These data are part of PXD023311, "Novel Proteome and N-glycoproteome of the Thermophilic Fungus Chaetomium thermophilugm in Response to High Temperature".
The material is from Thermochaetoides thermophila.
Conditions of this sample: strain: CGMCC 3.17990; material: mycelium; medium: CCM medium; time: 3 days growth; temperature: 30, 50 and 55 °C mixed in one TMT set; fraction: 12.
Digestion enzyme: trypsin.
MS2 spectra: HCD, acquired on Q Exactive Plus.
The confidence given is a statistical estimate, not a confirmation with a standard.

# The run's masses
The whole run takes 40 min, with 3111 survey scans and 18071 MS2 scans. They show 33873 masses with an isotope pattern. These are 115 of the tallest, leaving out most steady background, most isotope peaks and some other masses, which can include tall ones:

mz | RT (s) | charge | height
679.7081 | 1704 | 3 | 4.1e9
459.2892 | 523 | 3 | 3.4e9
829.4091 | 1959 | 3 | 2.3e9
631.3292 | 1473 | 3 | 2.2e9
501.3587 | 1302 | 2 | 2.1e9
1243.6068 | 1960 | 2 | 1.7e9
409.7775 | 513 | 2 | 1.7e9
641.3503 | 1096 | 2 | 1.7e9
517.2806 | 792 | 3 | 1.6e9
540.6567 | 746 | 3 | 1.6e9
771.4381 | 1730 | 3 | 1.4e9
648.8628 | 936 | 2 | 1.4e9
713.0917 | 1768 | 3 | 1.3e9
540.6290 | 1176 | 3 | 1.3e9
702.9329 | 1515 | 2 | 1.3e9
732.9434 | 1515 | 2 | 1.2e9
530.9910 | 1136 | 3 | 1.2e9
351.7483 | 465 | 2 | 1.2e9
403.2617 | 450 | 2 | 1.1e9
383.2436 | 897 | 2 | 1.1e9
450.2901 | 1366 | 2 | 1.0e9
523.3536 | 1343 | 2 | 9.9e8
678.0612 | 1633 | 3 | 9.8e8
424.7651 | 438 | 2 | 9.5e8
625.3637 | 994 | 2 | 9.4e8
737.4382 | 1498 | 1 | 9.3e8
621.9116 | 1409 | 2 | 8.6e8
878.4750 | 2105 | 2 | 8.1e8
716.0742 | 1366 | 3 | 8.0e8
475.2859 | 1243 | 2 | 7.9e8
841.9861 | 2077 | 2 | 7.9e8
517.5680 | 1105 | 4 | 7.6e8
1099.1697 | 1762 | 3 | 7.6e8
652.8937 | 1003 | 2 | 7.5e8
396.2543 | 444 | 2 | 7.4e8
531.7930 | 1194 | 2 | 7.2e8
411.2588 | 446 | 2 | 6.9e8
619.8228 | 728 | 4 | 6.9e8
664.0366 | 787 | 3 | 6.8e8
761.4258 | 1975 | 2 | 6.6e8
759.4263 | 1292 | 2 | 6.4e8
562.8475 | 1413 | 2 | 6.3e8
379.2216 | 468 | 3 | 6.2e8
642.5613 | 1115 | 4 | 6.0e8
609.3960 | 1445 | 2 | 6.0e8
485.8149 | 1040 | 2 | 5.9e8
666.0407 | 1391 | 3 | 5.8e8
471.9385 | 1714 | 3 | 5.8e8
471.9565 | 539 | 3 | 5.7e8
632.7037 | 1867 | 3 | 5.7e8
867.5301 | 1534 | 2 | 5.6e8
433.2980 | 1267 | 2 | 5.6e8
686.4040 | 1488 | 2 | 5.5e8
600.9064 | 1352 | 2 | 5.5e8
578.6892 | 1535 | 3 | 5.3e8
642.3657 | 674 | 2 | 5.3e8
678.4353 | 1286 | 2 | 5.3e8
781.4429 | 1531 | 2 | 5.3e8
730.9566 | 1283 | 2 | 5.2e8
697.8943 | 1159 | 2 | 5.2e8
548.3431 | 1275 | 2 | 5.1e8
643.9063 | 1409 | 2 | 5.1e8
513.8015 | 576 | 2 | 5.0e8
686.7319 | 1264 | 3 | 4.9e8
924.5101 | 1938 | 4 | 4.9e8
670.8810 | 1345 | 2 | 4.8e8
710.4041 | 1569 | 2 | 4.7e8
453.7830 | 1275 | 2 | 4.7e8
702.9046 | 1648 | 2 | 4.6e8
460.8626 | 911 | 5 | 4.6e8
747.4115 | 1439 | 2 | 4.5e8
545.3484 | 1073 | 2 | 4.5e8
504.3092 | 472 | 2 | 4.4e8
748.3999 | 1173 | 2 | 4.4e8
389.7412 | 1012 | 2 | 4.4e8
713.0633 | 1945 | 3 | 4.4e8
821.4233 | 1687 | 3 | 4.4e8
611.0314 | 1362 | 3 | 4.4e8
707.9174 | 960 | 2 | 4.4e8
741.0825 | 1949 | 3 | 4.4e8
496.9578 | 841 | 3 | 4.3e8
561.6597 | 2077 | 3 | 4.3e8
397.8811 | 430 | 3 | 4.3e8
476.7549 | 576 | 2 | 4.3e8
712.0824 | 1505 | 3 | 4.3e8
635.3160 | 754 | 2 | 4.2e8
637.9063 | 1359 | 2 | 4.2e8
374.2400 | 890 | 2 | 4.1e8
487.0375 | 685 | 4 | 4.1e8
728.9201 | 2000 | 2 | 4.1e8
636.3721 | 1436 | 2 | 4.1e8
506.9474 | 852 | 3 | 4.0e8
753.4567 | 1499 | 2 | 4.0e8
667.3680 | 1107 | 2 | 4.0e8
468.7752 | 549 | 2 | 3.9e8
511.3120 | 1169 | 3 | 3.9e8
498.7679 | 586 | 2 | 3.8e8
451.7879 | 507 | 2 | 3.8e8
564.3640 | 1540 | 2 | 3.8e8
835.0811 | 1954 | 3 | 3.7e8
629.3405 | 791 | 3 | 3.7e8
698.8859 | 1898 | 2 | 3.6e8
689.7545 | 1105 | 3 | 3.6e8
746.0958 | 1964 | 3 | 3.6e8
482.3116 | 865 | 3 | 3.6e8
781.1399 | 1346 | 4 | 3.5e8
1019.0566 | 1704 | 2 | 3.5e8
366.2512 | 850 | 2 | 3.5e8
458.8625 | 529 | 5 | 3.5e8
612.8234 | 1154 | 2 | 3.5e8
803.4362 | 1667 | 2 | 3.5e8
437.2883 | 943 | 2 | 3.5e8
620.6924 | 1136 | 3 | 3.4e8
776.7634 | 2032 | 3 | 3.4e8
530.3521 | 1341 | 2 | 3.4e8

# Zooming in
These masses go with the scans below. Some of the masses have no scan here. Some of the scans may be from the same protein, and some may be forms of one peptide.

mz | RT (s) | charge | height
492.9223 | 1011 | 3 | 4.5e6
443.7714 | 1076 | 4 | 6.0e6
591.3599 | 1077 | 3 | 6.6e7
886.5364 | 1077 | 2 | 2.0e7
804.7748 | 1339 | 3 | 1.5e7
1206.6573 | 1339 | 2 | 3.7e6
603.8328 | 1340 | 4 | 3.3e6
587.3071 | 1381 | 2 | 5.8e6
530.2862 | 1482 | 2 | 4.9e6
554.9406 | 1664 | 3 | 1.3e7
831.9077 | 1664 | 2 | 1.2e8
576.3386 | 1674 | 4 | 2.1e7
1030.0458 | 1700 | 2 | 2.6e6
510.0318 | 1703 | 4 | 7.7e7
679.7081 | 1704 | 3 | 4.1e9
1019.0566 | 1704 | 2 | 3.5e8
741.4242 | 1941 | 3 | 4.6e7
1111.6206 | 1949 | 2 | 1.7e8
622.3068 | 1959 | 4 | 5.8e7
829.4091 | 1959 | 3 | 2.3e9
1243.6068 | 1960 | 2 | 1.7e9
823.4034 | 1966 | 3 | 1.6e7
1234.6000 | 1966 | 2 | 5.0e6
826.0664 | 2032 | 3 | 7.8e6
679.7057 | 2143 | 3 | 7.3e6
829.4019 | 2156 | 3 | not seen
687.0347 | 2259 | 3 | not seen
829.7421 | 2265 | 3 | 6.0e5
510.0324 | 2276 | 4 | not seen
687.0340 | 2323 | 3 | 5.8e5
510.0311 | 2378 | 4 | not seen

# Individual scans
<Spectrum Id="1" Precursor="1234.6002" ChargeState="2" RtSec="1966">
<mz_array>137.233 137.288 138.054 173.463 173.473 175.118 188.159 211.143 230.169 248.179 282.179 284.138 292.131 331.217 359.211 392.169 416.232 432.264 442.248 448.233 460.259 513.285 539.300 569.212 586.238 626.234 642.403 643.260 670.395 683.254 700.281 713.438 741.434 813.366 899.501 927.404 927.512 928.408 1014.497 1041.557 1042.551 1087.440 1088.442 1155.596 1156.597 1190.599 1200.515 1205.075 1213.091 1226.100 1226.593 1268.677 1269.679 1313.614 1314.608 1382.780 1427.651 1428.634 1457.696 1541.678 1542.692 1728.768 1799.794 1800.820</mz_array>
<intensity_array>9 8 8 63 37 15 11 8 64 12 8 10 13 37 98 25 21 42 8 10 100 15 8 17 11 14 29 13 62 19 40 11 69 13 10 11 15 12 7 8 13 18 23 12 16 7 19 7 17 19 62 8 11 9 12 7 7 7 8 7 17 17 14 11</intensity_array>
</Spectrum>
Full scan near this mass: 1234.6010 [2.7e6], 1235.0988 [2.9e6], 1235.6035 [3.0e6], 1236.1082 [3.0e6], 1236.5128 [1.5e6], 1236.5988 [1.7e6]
Assigned peaks:
ion	m/z
y1	175.12
y3	392.17
y5	586.24
y6	643.26
y7	700.28
y8	813.37
y9	927.40
y10	1087.44
y11	1200.52
y12	1313.61
y13	1427.65
y14	1541.68
b1	359.21
b2	460.26
b4	670.40
b5	741.43
b6	927.51
b7	1041.56
b8	1155.60
b9	1268.68
y5-NH3	569.21
y6-NH3	626.23
y7-NH3	683.25
b2-H2O	442.25
b3-H2O	539.30
a1	331.22
a2	432.26
a4	642.40
a5	713.44
precursor-NH3^2	1226.10
PI internal	211.14
PIA internal	282.18
intact tag	230.17
y9 iso1	928.41
y10 iso1	1088.44
b8 iso1	1156.60
b9 iso1	1269.68
y12 iso1	1314.61
Top hit: (tmt)-ETPIAWNNLLC(cam)NIGGPN(-nh3)GC(cam)R
Match probability: 0.75
Alternatives: none of these (confidence 0.25)
From: Glucoamylase (CTHT_0002240, G0RZA2, Chaetomium thermophilum), if the peptide is right

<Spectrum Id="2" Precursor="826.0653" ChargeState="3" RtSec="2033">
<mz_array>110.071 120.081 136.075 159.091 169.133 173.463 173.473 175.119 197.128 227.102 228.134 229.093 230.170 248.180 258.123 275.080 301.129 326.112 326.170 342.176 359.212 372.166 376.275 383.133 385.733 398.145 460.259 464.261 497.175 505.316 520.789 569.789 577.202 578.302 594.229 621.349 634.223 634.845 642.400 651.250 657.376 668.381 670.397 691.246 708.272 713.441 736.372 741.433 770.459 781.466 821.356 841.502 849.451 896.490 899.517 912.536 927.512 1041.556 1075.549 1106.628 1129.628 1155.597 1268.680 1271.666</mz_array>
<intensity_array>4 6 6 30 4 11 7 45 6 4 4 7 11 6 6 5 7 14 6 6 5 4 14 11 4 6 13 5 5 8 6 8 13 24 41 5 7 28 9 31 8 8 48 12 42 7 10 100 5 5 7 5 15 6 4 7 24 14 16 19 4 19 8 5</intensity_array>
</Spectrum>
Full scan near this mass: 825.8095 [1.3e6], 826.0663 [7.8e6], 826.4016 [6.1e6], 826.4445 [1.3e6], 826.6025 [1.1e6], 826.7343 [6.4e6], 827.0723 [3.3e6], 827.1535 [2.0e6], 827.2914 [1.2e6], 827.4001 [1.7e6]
Assigned peaks:
ion	m/z
y1	175.12
y2	326.11
y3	383.13
y4	497.18
y5	594.23
y6	651.25
y7	708.27
y8	821.36
b1	359.21
b2	460.26
b4	670.40
b5	741.43
b6	927.51
b7	1041.56
b8	1155.60
b9	1268.68
y5-NH3	577.20
y6-NH3	634.22
y7-NH3	691.25
a4	642.40
a5	713.44
a6	899.52
NL internal	228.13
NN internal	229.09
AW internal	258.12
C(cam)N internal	275.08
WN internal	301.13
NNL internal	342.18
AWN internal	372.17
imm. W	159.09
intact tag	230.17
Top hit: (tmt)-ETPIAWNNLLC(cam)NIGGPNGC(triox)R
Match probability: 0.90
Alternatives: none found
From: Glucoamylase (CTHT_0002240, G0RZA2, Chaetomium thermophilum)

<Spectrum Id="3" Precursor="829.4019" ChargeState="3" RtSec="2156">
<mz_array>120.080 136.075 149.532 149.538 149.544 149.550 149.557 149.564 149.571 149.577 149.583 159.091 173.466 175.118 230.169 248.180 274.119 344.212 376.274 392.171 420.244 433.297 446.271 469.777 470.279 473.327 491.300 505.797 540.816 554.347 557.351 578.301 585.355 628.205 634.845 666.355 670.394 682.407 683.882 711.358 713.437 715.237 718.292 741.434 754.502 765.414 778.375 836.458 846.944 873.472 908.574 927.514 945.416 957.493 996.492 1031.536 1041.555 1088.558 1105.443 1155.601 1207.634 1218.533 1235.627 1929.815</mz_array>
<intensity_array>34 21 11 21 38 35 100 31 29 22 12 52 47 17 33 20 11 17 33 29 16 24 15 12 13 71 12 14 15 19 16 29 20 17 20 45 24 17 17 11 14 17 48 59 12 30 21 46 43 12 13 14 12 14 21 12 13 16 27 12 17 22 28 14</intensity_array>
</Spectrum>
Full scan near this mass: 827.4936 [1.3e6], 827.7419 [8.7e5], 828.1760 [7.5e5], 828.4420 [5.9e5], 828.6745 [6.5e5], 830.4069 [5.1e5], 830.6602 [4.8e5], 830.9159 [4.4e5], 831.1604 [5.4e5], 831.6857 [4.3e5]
Compared with scan 2, this peptide measures about 10.01 Da heavier. The peaks in common include that scan's b4, b5, b6, b7, b8 and y1. Shifted by that mass: scan 2's y7 to 718.29.
Assigned peaks:
ion	m/z
y1	175.12
y3	392.17
y7	718.29
y9	945.42
y10	1105.44
y11	1218.53
b4	670.39
b5	741.43
b6	927.51
b7	1041.56
b8	1155.60
a5	713.44
imm. W	159.09
intact tag	230.17
Top hit: (tmt)-ETPIAWNNLLC(cam)NIGGPN(deam)GC(cam)R
Match probability: 0.85
Alternatives: none of these (confidence 0.15)
From: Glucoamylase (CTHT_0002240, G0RZA2, Chaetomium thermophilum)

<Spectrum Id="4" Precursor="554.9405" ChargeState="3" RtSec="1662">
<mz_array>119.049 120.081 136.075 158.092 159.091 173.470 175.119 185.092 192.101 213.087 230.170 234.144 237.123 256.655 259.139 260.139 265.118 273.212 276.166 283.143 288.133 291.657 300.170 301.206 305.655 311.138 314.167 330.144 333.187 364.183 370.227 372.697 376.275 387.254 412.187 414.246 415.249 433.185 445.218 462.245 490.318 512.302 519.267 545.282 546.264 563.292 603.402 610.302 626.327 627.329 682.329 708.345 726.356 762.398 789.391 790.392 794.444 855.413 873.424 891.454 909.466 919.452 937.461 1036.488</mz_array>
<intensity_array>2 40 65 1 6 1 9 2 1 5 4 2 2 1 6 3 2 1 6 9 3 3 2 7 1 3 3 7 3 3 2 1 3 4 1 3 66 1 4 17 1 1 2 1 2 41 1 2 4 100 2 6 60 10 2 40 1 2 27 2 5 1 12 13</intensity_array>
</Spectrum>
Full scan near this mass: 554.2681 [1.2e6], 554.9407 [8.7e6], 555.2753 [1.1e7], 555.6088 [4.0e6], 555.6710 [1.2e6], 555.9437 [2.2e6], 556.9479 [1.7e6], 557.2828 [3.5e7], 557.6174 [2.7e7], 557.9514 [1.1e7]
Assigned peaks:
ion	m/z
y1	175.12
y2	276.17
y3	462.25
y4	563.29
y5	726.36
y6	873.42
y7	1036.49
b1	301.21
b2	415.25
b3	512.30
b4	627.33
b5	790.39
b6	937.46
y1-NH3	158.09
y2-NH3	259.14
y3-NH3	445.22
y4-H2O	545.28
y4-NH3	546.26
y5-H2O	708.35
y6-H2O	855.41
b4-NH3	610.30
b6-H2O	919.45
a1	273.21
a2	387.25
a5	762.40
a6	909.47
PD-CO internal	185.09
PD internal	213.09
YT-CO internal	237.12
TW-CO internal	260.14
YT internal	265.12
YF-CO internal	283.14
TW internal	288.13
YF internal	311.14
FYT internal	412.19
imm. F	120.08
imm. Y	136.08
imm. W	159.09
intact tag	230.17
Top hit: (tmt)-ANPDYFYTWTR
Match probability: 0.99
Alternatives: none found
From: Glucoamylase (CTHT_0002240, G0RZA2, Chaetomium thermophilum)

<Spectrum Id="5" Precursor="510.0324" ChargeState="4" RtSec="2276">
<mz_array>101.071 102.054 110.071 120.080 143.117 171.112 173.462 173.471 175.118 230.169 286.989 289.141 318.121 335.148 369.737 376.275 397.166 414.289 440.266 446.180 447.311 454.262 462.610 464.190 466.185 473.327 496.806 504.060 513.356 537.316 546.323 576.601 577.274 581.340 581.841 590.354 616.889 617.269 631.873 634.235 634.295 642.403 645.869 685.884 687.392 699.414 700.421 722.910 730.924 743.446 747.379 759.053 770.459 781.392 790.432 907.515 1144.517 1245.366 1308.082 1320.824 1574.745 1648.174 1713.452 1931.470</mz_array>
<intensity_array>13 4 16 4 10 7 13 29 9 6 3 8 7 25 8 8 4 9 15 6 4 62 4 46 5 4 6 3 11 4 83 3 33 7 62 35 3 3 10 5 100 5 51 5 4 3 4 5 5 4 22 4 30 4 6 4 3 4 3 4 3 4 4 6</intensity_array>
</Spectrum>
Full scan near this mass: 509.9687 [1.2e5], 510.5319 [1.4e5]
Assigned peaks:
ion	m/z
y1	175.12
y2	335.15
y3	464.19
y4	577.27
y4^2	289.14
y5	634.30
y6	747.38
b2	414.29
b3	513.36
b4	642.40
b5	699.41
b6	770.46
b7	907.52
b7^2	454.26
b9^2	546.32
b10^2	581.84
b11^2	645.87
b13^2	730.92
y2-NH3	318.12
y3-H2O	446.18
y5-NH3	617.27
b9-H2O^2	537.32
LG-CO internal	143.12
LG internal	171.11
imm. Q	101.07
imm. E	102.05
imm. H	110.07
intact tag	230.17
Top hit: (tmt)-ALVEGAHLAAQLGLEC(cam)R
Match probability: 0.99
Alternatives: none found
From: Glucoamylase (CTHT_0002240, G0RZA2, Chaetomium thermophilum)

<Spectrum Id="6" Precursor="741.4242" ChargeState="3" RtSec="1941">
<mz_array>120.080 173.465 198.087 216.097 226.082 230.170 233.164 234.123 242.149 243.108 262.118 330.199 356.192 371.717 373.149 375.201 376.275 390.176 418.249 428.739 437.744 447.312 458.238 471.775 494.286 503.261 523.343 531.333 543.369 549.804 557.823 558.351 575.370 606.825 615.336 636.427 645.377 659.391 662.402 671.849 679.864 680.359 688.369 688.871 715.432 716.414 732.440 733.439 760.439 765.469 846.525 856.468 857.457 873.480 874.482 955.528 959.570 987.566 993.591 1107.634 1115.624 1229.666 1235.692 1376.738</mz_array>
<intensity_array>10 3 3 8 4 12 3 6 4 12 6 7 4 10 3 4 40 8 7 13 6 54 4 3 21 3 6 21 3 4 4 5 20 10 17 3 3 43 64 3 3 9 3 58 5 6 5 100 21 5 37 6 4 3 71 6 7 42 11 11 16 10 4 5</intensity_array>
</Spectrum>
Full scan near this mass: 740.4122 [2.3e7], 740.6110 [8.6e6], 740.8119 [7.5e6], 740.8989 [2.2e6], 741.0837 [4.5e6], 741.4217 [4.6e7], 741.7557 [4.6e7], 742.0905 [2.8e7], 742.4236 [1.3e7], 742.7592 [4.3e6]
Assigned peaks:
ion	m/z
y1	376.28
y2	447.31
y3	575.37
y4	662.40
y5	733.44
y6	846.53
y7	993.59
y8	1107.63
y9	1235.69
b2	418.25
b3	531.33
b4	659.39
b5	760.44
b6	874.48
b7	987.57
b8	1115.62
b9	1229.67
b10	1376.74
y4-NH3	645.38
y5-H2O	715.43
y5-NH3	716.41
b6-H2O	856.47
b6-NH3	857.46
a5	732.44
a7	959.57
TN-H2O internal	198.09
TN internal	216.10
NF-CO internal	234.12
LQ internal	242.15
QN internal	243.11
NF internal	262.12
NIQ internal	356.19
NFI internal	375.20
QNF internal	390.18
IQNF internal	503.26
imm. F	120.08
intact tag	230.17
Top hit: (tmt)-STLQTNIQNFIASQAK(tmt)
Match probability: 0.99
Alternatives: none found
From: Glucoamylase (CTHT_0002240, G0RZA2, Chaetomium thermophilum)

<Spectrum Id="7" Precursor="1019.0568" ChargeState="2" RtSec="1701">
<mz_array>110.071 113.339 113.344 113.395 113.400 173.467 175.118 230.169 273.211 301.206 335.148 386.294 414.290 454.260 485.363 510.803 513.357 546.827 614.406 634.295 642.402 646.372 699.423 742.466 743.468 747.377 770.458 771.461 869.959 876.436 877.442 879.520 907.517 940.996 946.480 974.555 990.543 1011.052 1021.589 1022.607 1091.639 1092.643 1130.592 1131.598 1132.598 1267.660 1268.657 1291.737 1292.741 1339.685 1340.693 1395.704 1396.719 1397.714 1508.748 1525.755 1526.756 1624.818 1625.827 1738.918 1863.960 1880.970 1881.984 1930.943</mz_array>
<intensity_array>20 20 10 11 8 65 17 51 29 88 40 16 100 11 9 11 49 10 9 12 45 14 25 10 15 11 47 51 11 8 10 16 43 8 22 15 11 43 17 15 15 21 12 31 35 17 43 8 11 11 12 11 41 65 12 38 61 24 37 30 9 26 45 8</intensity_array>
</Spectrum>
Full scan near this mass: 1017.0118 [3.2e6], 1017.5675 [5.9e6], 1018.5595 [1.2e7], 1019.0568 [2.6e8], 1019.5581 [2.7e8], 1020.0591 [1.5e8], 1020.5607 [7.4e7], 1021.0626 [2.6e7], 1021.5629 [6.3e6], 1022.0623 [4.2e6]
The same neutral mass as scan 5, at another charge, but 10 min earlier. Recurring here: scan 5's b4, b5, b6, b7, y1, y2, y5 and y6.
Assigned peaks:
ion	m/z
y1	175.12
y2	335.15
y5	634.30
y6	747.38
y8	946.48
y10	1130.59
y11	1267.66
y13	1395.70
b1	301.21
b2	414.29
b3	513.36
b4	642.40
b5	699.42
b6	770.46
b7	907.52
b8^2	510.80
b9	1091.64
a1	273.21
a2	386.29
a3	485.36
a4	614.41
a6	742.47
a7	879.52
imm. H	110.07
intact tag	230.17
b9 iso1	1092.64
Top hit: (tmt)-ALVEGAHLAAQLGLEC(cam)R
Match probability: 0.99
Alternatives: none found
From: Glucoamylase (CTHT_0002240, G0RZA2, Chaetomium thermophilum)

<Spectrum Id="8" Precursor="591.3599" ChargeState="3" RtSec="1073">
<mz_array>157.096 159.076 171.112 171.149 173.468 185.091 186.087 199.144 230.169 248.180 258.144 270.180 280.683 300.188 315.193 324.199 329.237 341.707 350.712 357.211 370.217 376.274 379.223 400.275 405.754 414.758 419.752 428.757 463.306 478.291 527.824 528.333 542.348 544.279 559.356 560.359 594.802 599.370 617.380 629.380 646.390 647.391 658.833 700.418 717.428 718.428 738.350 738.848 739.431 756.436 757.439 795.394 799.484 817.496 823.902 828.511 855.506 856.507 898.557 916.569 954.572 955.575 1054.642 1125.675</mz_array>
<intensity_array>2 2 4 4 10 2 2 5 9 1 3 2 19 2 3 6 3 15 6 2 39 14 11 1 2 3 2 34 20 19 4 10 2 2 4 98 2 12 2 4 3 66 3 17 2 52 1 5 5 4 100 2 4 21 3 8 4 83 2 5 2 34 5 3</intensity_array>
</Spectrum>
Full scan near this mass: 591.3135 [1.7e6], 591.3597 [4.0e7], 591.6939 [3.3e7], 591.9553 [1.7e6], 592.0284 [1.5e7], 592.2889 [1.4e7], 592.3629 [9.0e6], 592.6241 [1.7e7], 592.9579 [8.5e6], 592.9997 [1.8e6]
Assigned peaks:
ion	m/z
y1	376.27
y2	463.31
y3	560.36
y3^2	280.68
y4	647.39
y4^2	324.20
y5	718.43
y6	817.50
y7	916.57
b1	329.24
b2	400.28
b4	528.33
b5	599.37
b6	700.42
b7	757.44
b8	856.51
b9	955.58
b10	1054.64
b11	1125.68
y3-H2O	542.35
y4-H2O	629.38
y4-H2O^2	315.19
y5-H2O^2	350.71
y6-H2O	799.48
y7-H2O	898.56
y9-H2O^2	527.82
b7-H2O	739.43
a8	828.51
GV internal	157.10
TG internal	159.08
VA internal	171.11
VV-CO internal	171.15
SP internal	185.09
VV internal	199.14
TGV internal	258.14
VVA internal	270.18
TGVV internal	357.21
intact tag	230.17
Top hit: (tmt)-VAGAATGVVVASPSK(tmt)
Match probability: 0.99
Alternatives: none found
From: Glucoamylase (CTHT_0002240, G0RZA2, Chaetomium thermophilum)

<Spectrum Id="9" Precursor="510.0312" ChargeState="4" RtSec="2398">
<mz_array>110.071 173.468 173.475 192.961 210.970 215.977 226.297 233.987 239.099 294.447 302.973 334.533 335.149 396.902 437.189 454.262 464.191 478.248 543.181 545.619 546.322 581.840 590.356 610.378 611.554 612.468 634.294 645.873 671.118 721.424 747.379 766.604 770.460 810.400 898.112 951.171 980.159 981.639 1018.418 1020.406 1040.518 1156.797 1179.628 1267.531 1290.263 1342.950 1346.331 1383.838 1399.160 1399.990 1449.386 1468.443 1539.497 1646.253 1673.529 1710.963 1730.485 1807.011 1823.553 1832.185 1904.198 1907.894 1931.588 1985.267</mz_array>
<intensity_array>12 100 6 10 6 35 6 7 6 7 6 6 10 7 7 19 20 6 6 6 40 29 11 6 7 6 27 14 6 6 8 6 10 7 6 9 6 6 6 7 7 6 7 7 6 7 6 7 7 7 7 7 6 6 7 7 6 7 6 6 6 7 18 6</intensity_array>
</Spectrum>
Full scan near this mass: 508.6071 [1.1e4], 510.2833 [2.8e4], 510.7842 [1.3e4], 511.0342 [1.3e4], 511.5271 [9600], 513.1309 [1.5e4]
The same neutral mass as scan 7, in a different charge state, but 12 min later. Recurring here: that scan's b6, y2, y5 and y6.
Assigned peaks:
ion	m/z
y2	335.15
y3	464.19
y5	634.29
y6	747.38
b6	770.46
b7^2	454.26
b9^2	546.32
b10^2	581.84
b11^2	645.87
imm. H	110.07
Top hit: (tmt)-ALVEGAHLAAQLGLEC(cam)R
Match probability: 0.99
Alternatives: none found
From: Glucoamylase (CTHT_0002240, G0RZA2, Chaetomium thermophilum)

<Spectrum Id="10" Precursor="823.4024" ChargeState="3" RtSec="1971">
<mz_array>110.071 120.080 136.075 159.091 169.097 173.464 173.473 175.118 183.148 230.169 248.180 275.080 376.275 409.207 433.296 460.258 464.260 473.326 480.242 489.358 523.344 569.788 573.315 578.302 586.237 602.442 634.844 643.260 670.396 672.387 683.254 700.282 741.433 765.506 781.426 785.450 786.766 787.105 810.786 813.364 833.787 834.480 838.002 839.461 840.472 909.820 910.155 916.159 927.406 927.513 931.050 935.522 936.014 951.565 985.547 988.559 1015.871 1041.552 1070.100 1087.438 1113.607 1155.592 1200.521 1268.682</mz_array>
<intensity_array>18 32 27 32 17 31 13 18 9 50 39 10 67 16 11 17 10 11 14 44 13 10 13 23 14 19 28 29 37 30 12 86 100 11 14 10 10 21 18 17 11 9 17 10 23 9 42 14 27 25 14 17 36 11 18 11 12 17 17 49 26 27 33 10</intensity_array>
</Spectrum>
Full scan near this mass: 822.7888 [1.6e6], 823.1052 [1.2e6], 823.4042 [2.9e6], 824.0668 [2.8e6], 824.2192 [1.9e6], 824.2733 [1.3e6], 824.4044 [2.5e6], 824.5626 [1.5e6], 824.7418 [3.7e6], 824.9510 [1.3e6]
Compared with scan 2, the neutral mass is about 7.99 Da lighter. Recurring here: scan 2's b2, b4, b5, b6, b7, b8, b9 and y1. Shifted by that mass: that scan's y5 to 586.24, y6 to 643.26, y7 to 700.28, y8 to 813.36.
Assigned peaks:
ion	m/z
y1	175.12
y5	586.24
y6	643.26
y7	700.28
y8	813.36
y9	927.41
y10	1087.44
y11	1200.52
b2	460.26
b4	670.40
b5	741.43
b6	927.51
b7	1041.55
b8	1155.59
b9	1268.68
y7-NH3	683.25
imm. W	159.09
intact tag	230.17
Top hit: (tmt)-ETPIAWNNLLC(cam)NIGGPN(-nh3)GC(cam)R
Match probability: 0.70
Alternatives: none of these (confidence 0.30)
From: Glucoamylase (CTHT_0002240, G0RZA2, Chaetomium thermophilum), if the peptide is right

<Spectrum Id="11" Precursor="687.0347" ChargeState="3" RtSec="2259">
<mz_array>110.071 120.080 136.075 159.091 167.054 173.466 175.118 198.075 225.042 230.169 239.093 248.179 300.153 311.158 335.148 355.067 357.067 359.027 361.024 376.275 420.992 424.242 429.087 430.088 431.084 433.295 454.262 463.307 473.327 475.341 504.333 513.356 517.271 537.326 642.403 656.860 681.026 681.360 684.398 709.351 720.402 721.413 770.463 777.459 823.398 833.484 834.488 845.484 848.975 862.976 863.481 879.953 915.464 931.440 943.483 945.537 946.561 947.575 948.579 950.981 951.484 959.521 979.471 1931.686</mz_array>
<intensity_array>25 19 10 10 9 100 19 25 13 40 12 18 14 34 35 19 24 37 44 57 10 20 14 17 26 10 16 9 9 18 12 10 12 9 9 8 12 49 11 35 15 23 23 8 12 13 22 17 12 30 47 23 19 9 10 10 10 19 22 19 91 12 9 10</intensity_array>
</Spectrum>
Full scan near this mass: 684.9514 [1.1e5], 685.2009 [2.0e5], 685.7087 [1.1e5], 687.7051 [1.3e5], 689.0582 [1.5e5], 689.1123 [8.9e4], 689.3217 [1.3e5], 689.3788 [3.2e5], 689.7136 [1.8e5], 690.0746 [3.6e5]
Assigned peaks: -
Top hit: no confident match

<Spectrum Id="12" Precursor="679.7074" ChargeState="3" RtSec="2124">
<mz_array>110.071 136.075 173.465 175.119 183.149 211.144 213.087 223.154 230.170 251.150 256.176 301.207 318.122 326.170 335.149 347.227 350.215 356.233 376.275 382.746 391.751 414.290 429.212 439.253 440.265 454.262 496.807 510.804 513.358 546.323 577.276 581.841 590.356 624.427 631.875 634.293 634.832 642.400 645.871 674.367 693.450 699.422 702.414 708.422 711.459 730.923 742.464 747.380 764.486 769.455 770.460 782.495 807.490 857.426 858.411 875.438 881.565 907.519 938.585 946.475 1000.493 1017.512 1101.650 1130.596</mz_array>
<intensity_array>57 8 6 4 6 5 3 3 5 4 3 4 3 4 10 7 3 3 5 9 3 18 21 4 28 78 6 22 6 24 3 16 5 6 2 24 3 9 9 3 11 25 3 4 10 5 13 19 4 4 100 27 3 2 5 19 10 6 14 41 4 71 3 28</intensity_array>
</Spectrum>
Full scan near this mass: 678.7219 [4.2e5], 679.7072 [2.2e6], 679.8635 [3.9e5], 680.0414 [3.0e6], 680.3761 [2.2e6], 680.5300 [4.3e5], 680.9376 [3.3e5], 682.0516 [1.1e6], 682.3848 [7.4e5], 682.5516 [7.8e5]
Same neutral mass as scan 5, at another charge, but 3 min earlier. Shared peaks include that scan's b10^2, b11^2, b13^2, y1, y2, y4, y5 and y6.
Assigned peaks:
ion	m/z
y1	175.12
y2	335.15
y4	577.28
y5	634.29
y6	747.38
y7	875.44
y8	946.48
y9	1017.51
y10	1130.60
b1	301.21
b2	414.29
b3	513.36
b4	642.40
b5	699.42
b6	770.46
b7	907.52
b7^2	454.26
b8^2	510.80
b9^2	546.32
b10^2	581.84
b11^2	645.87
b12^2	702.41
b13^2	730.92
y2-NH3	318.12
y7-H2O	857.43
y7-NH3	858.41
y9-NH3	1000.49
a6	742.46
HL-CO internal	223.15
HL internal	251.15
imm. H	110.07
intact tag	230.17
Top hit: (tmt)-ALVEGAHLAAQLGLEC(cam)R
Match probability: 0.99
Alternatives: none found
From: Glucoamylase (CTHT_0002240, G0RZA2, Chaetomium thermophilum)

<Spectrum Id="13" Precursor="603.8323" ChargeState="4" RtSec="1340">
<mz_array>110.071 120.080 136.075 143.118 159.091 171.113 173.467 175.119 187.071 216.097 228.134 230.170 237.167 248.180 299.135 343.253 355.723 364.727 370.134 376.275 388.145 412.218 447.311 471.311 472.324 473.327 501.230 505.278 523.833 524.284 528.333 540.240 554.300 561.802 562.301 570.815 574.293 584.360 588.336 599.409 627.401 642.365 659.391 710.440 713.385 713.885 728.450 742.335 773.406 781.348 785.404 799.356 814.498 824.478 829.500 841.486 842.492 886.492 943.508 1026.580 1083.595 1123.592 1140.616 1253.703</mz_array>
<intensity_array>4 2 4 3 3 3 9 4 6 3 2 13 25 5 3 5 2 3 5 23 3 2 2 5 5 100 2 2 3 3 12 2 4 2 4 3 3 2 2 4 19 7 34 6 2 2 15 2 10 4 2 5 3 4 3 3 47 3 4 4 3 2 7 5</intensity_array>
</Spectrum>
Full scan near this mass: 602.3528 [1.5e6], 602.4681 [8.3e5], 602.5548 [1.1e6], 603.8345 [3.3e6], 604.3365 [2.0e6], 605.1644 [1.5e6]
Assigned peaks:
ion	m/z
y1	376.28
y2	473.33
y2^2	237.17
y4	659.39
y6	829.50
b1	343.25
b2	471.31
b3	528.33
b4	627.40
b5	728.45
b6	842.49
b8	1026.58
b9	1083.60
b10	1140.62
b11	1253.70
y3-H2O	584.36
y4-NH3	642.37
b5-H2O	710.44
b6-H2O	824.48
b10-NH3	1123.59
a4	599.41
a6	814.50
GL-CO internal	143.12
GL internal	171.11
GE internal	187.07
TN internal	216.10
GGL internal	228.13
NPS internal	299.14
VTNP internal	412.22
intact tag	230.17
Top hit: (tmt)-LQGVTNPSGGLSDGAGLGEPK(tmt)
Match probability: 0.99
Alternatives: none found
From: Glucoamylase (CTHT_0002240, G0RZA2, Chaetomium thermophilum)

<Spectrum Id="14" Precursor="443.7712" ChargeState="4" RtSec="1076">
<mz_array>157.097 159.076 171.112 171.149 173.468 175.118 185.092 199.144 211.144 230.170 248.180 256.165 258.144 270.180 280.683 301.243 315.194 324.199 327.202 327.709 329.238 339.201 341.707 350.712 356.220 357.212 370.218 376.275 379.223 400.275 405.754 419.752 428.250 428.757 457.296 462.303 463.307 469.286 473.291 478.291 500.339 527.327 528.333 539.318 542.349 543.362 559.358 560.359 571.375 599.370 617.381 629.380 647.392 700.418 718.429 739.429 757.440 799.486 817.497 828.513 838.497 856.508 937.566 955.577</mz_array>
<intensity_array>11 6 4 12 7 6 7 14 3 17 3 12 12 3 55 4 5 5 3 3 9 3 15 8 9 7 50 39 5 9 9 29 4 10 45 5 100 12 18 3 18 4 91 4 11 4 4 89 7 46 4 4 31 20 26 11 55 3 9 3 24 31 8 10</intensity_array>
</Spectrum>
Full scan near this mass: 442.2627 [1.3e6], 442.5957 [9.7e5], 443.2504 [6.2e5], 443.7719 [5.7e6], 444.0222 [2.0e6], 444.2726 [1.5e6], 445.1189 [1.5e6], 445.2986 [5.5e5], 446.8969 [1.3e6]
Same neutral mass as scan 8, at another charge and at about the same time. The peaks in common include that scan's y1, y2, y3, y3^2, y4, y4^2, y5 and y6.
Assigned peaks:
ion	m/z
y1	376.28
y2	463.31
y3	560.36
y3^2	280.68
y4	647.39
y4^2	324.20
y5	718.43
y6	817.50
b1	329.24
b2	400.28
b3	457.30
b4	528.33
b5	599.37
b6	700.42
b7	757.44
b8	856.51
b9	955.58
y3-H2O	542.35
y4-H2O	629.38
y4-H2O^2	315.19
y5-H2O^2	350.71
y6-H2O	799.49
b7-H2O	739.43
b8-H2O	838.50
b9-H2O	937.57
a1	301.24
a4	500.34
a5	571.38
a8	828.51
GV internal	157.10
TG internal	159.08
VA internal	171.11
VV-CO internal	171.15
SP internal	185.09
VV internal	199.14
GVV internal	256.17
TGV internal	258.14
VVA internal	270.18
TGVV internal	357.21
intact tag	230.17
Top hit: (tmt)-VAGAATGVVVASPSK(tmt)
Match probability: 0.99
Alternatives: none found
From: Glucoamylase (CTHT_0002240, G0RZA2, Chaetomium thermophilum)

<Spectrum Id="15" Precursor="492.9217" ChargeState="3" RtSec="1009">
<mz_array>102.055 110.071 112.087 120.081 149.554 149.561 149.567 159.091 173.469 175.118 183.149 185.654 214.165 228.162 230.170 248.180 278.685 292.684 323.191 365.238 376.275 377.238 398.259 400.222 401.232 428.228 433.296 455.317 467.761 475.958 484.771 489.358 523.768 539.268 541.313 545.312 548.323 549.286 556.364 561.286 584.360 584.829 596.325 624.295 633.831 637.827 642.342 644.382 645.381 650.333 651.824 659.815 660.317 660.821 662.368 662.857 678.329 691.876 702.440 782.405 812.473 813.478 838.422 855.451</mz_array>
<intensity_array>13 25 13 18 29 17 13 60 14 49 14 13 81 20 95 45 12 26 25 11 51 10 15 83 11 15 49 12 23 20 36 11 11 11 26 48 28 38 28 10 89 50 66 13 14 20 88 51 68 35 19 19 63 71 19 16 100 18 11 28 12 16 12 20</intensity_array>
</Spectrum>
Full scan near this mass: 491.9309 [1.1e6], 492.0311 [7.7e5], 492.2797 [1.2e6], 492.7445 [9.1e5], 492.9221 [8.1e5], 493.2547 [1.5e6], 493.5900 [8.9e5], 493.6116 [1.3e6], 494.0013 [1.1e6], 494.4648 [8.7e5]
Assigned peaks:
ion	m/z
y1	175.12
y6^2	400.22
b1	377.24
b3	549.29
b4	678.33
b7^2	539.27
b9^2	651.82
y5-NH3	596.33
y6-NH3	782.41
b4-H2O	660.32
a4	650.33
imm. E	102.06
imm. R-NH3	112.09
imm. F	120.08
imm. W	159.09
intact tag	230.17
Top hit: (tmt)-FN(deam)GEWGRPQR
Match probability: 0.90
Alternatives: none found
From: Glucoamylase (CTHT_0002240, G0RZA2, Chaetomium thermophilum)

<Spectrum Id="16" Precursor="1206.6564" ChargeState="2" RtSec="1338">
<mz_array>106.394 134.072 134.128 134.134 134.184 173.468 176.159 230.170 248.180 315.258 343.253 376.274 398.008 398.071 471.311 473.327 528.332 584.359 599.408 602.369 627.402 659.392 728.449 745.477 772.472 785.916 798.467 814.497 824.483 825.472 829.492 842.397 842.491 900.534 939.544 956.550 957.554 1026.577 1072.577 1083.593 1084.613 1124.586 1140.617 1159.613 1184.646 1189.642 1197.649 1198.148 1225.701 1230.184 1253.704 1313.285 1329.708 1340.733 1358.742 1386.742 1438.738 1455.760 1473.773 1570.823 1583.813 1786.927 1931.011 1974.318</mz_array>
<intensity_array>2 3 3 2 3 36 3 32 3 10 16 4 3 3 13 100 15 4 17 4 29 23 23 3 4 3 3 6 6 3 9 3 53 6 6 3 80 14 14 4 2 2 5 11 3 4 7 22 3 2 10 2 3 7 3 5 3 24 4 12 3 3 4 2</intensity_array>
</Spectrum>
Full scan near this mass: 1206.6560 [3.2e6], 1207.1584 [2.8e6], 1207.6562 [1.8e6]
Same neutral mass as scan 13, in a different charge state and at about the same time. Shared peaks include that scan's b8, b9, b10, b11, y1, y2, y4 and y6.
Assigned peaks:
ion	m/z
y1	376.27
y2	473.33
y3	602.37
y4	659.39
y5	772.47
y6	829.49
y7	900.53
y8	957.55
y9	1072.58
y10	1159.61
y12	1329.71
y13	1386.74
y14	1473.77
y15	1570.82
y15^2	785.92
b1	343.25
b2	471.31
b3	528.33
b4	627.40
b5	728.45
b6	842.49
b7	939.54
b8	1026.58
b9	1083.59
b10	1140.62
b11	1253.70
b12	1340.73
b13	1455.76
b15	1583.81
y3-H2O	584.36
b6-H2O	824.48
b6-NH3	825.47
b13-NH3	1438.74
a1	315.26
a4	599.41
a6	814.50
a11	1225.70
precursor-H2O^2	1197.65
precursor-NH3^2	1198.15
intact tag	230.17
Top hit: (tmt)-LQGVTNPSGGLSDGAGLGEPK(tmt)
Match probability: 0.99
Alternatives: none found
From: Glucoamylase (CTHT_0002240, G0RZA2, Chaetomium thermophilum)

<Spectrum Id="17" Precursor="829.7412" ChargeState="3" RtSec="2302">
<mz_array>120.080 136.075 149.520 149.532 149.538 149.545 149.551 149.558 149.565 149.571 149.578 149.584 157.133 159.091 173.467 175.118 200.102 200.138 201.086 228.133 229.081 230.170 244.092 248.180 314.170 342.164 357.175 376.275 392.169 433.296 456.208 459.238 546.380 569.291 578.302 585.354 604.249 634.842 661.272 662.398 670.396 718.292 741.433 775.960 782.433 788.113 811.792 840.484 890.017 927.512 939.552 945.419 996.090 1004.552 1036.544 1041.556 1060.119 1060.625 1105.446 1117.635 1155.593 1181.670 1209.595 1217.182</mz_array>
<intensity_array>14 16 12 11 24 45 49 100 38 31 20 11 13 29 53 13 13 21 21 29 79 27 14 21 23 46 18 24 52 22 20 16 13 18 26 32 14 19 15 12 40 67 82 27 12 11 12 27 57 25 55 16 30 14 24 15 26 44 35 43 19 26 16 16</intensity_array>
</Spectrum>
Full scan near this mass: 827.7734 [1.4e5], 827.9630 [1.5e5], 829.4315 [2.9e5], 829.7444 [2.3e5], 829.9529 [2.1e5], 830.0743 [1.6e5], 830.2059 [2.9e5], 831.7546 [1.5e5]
Assigned peaks:
ion	m/z
y1	175.12
y3	392.17
y5	604.25
y6	661.27
y7	718.29
y9	945.42
y10	1105.45
b4	670.40
b5	741.43
b6	927.51
b7	1041.56
b8	1155.59
IGG internal	228.13
imm. W	159.09
intact tag	230.17
Top hit: (tmt)-ETPIAWNNLLC(cam)NIGGPN(deam)GC(cam)R with an M+1 precursor
Match probability: 0.75
Alternatives: none of these (confidence 0.25)
From: Glucoamylase (CTHT_0002240, G0RZA2, Chaetomium thermophilum), if the peptide is right

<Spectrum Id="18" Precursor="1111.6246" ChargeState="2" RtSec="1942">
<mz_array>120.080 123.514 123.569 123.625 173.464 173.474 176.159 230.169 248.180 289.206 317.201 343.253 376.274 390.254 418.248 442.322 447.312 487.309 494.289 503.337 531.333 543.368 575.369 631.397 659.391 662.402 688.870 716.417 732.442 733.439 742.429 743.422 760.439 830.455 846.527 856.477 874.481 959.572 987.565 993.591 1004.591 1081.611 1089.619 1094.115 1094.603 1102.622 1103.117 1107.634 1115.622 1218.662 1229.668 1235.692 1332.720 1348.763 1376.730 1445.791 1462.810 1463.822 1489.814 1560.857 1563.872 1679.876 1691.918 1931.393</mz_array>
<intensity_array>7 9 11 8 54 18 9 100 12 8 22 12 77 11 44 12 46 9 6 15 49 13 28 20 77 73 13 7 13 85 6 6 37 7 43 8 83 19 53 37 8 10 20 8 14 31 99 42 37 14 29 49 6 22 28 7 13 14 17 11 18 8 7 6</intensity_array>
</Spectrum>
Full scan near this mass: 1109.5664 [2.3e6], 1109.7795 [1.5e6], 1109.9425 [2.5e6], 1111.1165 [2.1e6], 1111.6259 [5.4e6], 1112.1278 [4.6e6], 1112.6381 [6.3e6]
The same neutral mass as scan 6, at another charge and at about the same time. The peaks in common include scan 6's y2, y3, y4, y5, y6, y7, y8 and y9.
Assigned peaks:
ion	m/z
y1	376.27
y2	447.31
y3	575.37
y4	662.40
y5	733.44
y6	846.53
y7	993.59
y8	1107.63
y9	1235.69
y10	1348.76
y11	1462.81
y12	1563.87
y13	1691.92
b1	317.20
b2	418.25
b3	531.33
b4	659.39
b5	760.44
b6	874.48
b7	987.57
b8	1115.62
b9	1229.67
b10	1376.73
b11	1489.81
b12	1560.86
y5-NH3	716.42
y8-H2O	1089.62
y9-NH3	1218.66
y11-NH3	1445.79
b5-H2O	742.43
b6-H2O	856.48
a1	289.21
a2	390.25
a3	503.34
a4	631.40
a5	732.44
a7	959.57
precursor-H2O^2	1102.62
precursor-NH3^2	1103.12
imm. F	120.08
intact tag	230.17
y11 iso1	1463.82
Top hit: (tmt)-STLQTNIQNFIASQAK(tmt)
Match probability: 0.99
Alternatives: none found
From: Glucoamylase (CTHT_0002240, G0RZA2, Chaetomium thermophilum)

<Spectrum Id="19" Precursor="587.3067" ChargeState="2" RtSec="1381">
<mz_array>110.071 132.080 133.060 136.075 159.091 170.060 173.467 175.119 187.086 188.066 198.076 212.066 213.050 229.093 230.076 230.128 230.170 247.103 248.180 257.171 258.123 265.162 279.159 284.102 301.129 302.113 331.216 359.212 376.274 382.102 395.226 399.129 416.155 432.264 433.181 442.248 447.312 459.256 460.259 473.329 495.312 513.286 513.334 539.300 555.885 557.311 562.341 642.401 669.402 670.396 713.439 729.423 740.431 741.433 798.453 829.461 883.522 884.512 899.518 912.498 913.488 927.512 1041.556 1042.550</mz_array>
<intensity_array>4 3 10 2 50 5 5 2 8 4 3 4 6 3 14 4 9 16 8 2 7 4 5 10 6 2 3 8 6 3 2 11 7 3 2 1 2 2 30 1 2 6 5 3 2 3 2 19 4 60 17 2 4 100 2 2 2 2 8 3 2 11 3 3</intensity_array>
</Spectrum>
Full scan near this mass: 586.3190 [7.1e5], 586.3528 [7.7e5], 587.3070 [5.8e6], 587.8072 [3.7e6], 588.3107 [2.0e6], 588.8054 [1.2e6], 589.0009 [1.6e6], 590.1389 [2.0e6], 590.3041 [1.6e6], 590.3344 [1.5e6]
Compared with scan 2, the neutral mass is about 1302.58 Da lighter. Shared peaks include scan 2's b1, b2, b4, b5, b6 and b7.
Assigned peaks:
ion	m/z
y1	133.06
y2	247.10
y3	433.18
b1	359.21
b2	460.26
b3	557.31
b4	670.40
b5	741.43
b6	927.51
b7	1041.56
y2-H2O	229.09
y2-NH3	230.08
y3-NH3	416.16
b2-H2O	442.25
b3-H2O	539.30
a1	331.22
a2	432.26
a4	642.40
a5	713.44
a6	899.52
AW-CO internal	230.13
AW internal	258.12
WN internal	301.13
imm. W	159.09
intact tag	230.17
Top hit: (tmt)-ETPIAWNN
Match probability: 0.99
Alternatives: none found
From: Glucoamylase (CTHT_0002240, G0RZA2, Chaetomium thermophilum)

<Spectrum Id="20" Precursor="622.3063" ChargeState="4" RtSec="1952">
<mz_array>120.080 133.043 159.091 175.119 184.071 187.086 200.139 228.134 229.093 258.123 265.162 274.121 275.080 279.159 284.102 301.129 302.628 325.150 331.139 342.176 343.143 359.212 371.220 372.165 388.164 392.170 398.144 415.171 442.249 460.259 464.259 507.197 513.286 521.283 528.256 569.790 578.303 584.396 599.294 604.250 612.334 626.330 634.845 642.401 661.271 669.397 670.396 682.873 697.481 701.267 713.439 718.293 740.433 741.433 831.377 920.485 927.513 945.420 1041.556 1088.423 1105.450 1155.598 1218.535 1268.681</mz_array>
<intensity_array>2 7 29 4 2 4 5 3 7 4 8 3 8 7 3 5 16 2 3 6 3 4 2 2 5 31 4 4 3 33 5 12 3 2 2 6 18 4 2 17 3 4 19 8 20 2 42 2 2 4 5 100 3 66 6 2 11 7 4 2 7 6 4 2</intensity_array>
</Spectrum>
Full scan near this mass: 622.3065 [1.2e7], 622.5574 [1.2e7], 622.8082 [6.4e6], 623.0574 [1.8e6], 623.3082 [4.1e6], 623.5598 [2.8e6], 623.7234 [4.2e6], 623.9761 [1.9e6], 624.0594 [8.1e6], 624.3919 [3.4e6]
The same neutral mass as scan 3, at another charge, but 3 min earlier. Recurring here: that scan's b7, b8, y1, y3, y7, y9, y10 and y11.
Assigned peaks:
ion	m/z
y1	175.12
y3	392.17
y4	507.20
y5	604.25
y5^2	302.63
y6	661.27
y6^2	331.14
y7	718.29
y8	831.38
y9	945.42
y10	1105.45
y11	1218.54
b1	359.21
b2	460.26
b4	670.40
b5	741.43
b6	927.51
b7	1041.56
b8	1155.60
b9	1268.68
y7-NH3	701.27
y10-NH3	1088.42
b2-H2O	442.25
a4	642.40
a5	713.44
NL-CO internal	200.14
NL internal	228.13
NN internal	229.09
AW internal	258.12
LC(cam) internal	274.12
C(cam)N internal	275.08
WN internal	301.13
NNL internal	342.18
AWN internal	372.17
LC(cam)N internal	388.16
WNN internal	415.17
WNNL internal	528.26
imm. C(cam)	133.04
imm. W	159.09
Top hit: (tmt)-ETPIAWNNLLC(cam)NIGGPN(deam)GC(cam)R
Match probability: 0.99
Alternatives: none found
From: Glucoamylase (CTHT_0002240, G0RZA2, Chaetomium thermophilum)

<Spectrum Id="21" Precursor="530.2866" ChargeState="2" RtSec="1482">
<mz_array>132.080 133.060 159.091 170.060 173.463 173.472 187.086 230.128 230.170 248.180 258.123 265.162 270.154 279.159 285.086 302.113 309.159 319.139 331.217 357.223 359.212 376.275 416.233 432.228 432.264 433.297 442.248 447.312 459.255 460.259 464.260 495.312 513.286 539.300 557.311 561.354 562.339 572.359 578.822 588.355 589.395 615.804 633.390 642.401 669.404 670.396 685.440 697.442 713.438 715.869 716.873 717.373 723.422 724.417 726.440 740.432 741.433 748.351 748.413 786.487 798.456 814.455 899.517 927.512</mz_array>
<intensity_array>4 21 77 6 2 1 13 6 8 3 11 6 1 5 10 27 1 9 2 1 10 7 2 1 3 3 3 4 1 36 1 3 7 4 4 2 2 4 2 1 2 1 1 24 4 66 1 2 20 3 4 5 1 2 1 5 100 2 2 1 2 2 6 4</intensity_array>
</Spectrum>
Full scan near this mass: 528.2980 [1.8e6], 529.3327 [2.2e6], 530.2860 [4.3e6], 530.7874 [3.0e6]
Against scan 19, this peptide measures about 114.04 Da lighter. Shared peaks include scan 19's b1, b2, b3, b4, b5, b6 and y1. Shifted by that mass: scan 19's y3 to 319.14 (y2 here).
Assigned peaks:
ion	m/z
y1	133.06
y2	319.14
b1	359.21
b2	460.26
b3	557.31
b4	670.40
b5	741.43
b6	927.51
y2-NH3	302.11
b2-H2O	442.25
b3-H2O	539.30
b5-H2O	723.42
a1	331.22
a2	432.26
a4	642.40
a5	713.44
a6	899.52
AW-CO internal	230.13
AW internal	258.12
imm. W	159.09
intact tag	230.17
Top hit: (tmt)-ETPIAWN
Match probability: 0.99
Alternatives: none found
From: Glucoamylase (CTHT_0002240, G0RZA2, Chaetomium thermophilum)

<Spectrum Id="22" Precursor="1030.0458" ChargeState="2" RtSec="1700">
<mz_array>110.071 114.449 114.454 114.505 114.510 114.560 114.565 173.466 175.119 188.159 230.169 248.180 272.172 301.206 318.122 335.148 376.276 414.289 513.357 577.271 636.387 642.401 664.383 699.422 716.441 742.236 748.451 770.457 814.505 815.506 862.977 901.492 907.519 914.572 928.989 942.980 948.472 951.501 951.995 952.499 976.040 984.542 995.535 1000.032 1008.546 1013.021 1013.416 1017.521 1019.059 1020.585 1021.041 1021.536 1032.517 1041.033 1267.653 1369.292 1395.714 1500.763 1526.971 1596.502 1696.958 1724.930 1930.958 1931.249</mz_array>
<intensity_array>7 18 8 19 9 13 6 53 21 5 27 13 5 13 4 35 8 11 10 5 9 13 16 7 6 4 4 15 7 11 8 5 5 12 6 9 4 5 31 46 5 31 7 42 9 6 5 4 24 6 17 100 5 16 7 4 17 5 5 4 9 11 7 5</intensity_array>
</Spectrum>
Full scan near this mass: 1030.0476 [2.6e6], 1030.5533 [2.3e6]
Relative to scan 5, this peptide measures about 21.98 Da heavier. Shared peaks include that scan's b2, b3, b4, b5, b6, b7, y1 and y2.
Assigned peaks:
ion	m/z
y1	175.12
y2	335.15
b1	301.21
b2	414.29
b3	513.36
b4	642.40
b5	699.42
b6	770.46
b7	907.52
b8	1020.59
b15	1724.93
b15^2	862.98
b16^2	942.98
y2-NH3	318.12
a15	1696.96
precursor-H2O^2	1021.04
precursor-NH3^2	1021.54
imm. H	110.07
intact tag	230.17
Top hit: (tmt)-ALVEGAHLAAQLGLEC(cam)R plus a sodium ion in place of a proton (+21.982 Da), site not determined
Match probability: 0.90
Alternatives: none found
From: Glucoamylase (CTHT_0002240, G0RZA2, Chaetomium thermophilum)

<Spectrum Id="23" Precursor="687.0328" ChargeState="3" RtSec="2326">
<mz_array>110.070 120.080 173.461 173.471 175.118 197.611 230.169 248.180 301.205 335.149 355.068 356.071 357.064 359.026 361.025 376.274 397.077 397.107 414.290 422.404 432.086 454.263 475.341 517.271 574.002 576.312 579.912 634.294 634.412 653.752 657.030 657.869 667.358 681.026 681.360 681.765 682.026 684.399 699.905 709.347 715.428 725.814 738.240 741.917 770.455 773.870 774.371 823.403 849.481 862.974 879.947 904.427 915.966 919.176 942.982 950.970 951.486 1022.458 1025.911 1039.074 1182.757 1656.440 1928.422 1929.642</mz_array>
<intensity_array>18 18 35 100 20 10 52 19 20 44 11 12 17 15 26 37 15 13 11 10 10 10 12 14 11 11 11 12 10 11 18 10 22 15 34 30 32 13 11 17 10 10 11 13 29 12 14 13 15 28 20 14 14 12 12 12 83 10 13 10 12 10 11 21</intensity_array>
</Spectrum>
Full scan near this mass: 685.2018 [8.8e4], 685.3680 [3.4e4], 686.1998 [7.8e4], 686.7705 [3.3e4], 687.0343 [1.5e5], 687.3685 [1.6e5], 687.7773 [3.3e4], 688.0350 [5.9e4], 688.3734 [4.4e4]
Assigned peaks: -
Top hit: unknown

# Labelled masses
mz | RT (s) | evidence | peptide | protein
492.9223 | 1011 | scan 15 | (tmt)-FN(deam)GEWGRPQR | Glucoamylase (G0RZA2)
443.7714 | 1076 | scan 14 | (tmt)-VAGAATGVVVASPSK(tmt) | Glucoamylase (G0RZA2)
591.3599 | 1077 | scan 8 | (tmt)-VAGAATGVVVASPSK(tmt) | Glucoamylase (G0RZA2)
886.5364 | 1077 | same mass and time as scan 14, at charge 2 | (tmt)-VAGAATGVVVASPSK(tmt) | Glucoamylase (G0RZA2)
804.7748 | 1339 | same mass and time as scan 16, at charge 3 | (tmt)-LQGVTNPSGGLSDGAGLGEPK(tmt) | Glucoamylase (G0RZA2)
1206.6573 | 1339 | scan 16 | (tmt)-LQGVTNPSGGLSDGAGLGEPK(tmt) | Glucoamylase (G0RZA2)
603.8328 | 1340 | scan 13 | (tmt)-LQGVTNPSGGLSDGAGLGEPK(tmt) | Glucoamylase (G0RZA2)
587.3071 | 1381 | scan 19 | (tmt)-ETPIAWNN | Glucoamylase (G0RZA2)
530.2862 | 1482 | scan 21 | (tmt)-ETPIAWN | Glucoamylase (G0RZA2)
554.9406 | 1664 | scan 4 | (tmt)-ANPDYFYTWTR | Glucoamylase (G0RZA2)
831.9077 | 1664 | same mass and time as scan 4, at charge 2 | (tmt)-ANPDYFYTWTR | Glucoamylase (G0RZA2)
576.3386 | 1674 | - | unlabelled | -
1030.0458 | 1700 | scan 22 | (tmt)-ALVEGAHLAAQLGLEC(cam)R and a sodium ion in place of a proton (+21.982 Da), position not fixed by the fragments | Glucoamylase (G0RZA2)
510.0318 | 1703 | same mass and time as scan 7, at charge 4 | (tmt)-ALVEGAHLAAQLGLEC(cam)R | Glucoamylase (G0RZA2)
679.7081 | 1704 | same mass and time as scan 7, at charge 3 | (tmt)-ALVEGAHLAAQLGLEC(cam)R | Glucoamylase (G0RZA2)
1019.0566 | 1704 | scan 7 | (tmt)-ALVEGAHLAAQLGLEC(cam)R | Glucoamylase (G0RZA2)
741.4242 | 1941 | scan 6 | (tmt)-STLQTNIQNFIASQAK(tmt) | Glucoamylase (G0RZA2)
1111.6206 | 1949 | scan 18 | (tmt)-STLQTNIQNFIASQAK(tmt) | Glucoamylase (G0RZA2)
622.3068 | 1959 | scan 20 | (tmt)-ETPIAWNNLLC(cam)NIGGPN(deam)GC(cam)R | Glucoamylase (G0RZA2)
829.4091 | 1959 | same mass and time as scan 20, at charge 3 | (tmt)-ETPIAWNNLLC(cam)NIGGPN(deam)GC(cam)R | Glucoamylase (G0RZA2)
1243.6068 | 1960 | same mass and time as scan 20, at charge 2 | (tmt)-ETPIAWNNLLC(cam)NIGGPN(deam)GC(cam)R | Glucoamylase (G0RZA2)
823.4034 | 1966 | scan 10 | (tmt)-ETPIAWNNLLC(cam)NIGGPN(-nh3)GC(cam)R (uncertain) | Glucoamylase (G0RZA2), if the peptide is right
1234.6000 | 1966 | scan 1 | (tmt)-ETPIAWNNLLC(cam)NIGGPN(-nh3)GC(cam)R (uncertain) | Glucoamylase (G0RZA2), if the peptide is right
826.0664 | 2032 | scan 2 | (tmt)-ETPIAWNNLLC(cam)NIGGPNGC(triox)R | Glucoamylase (G0RZA2)
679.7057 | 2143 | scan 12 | (tmt)-ALVEGAHLAAQLGLEC(cam)R | Glucoamylase (G0RZA2)
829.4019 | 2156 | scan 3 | (tmt)-ETPIAWNNLLC(cam)NIGGPN(deam)GC(cam)R | Glucoamylase (G0RZA2)
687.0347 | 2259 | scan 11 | unlabelled | -
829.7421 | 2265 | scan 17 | (tmt)-ETPIAWNNLLC(cam)NIGGPN(deam)GC(cam)R with an M+1 precursor (uncertain) | Glucoamylase (G0RZA2), if the peptide is right
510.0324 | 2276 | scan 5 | (tmt)-ALVEGAHLAAQLGLEC(cam)R | Glucoamylase (G0RZA2)
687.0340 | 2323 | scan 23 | unlabelled | -
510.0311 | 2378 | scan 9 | (tmt)-ALVEGAHLAAQLGLEC(cam)R | Glucoamylase (G0RZA2)

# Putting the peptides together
- Scans 2, 3, 4, 5, 6, 7, 8, 9, 12, 13, 14, 15, 16, 18, 19, 20, 21 and 22: 9 peptides of Glucoamylase (CTHT_0002240, G0RZA2, Chaetomium thermophilum). These scans cover residues 75-120, 139-175, 183-192 and 262-278 of its 667 residues. Scans 1, 10 and 17 may belong here too.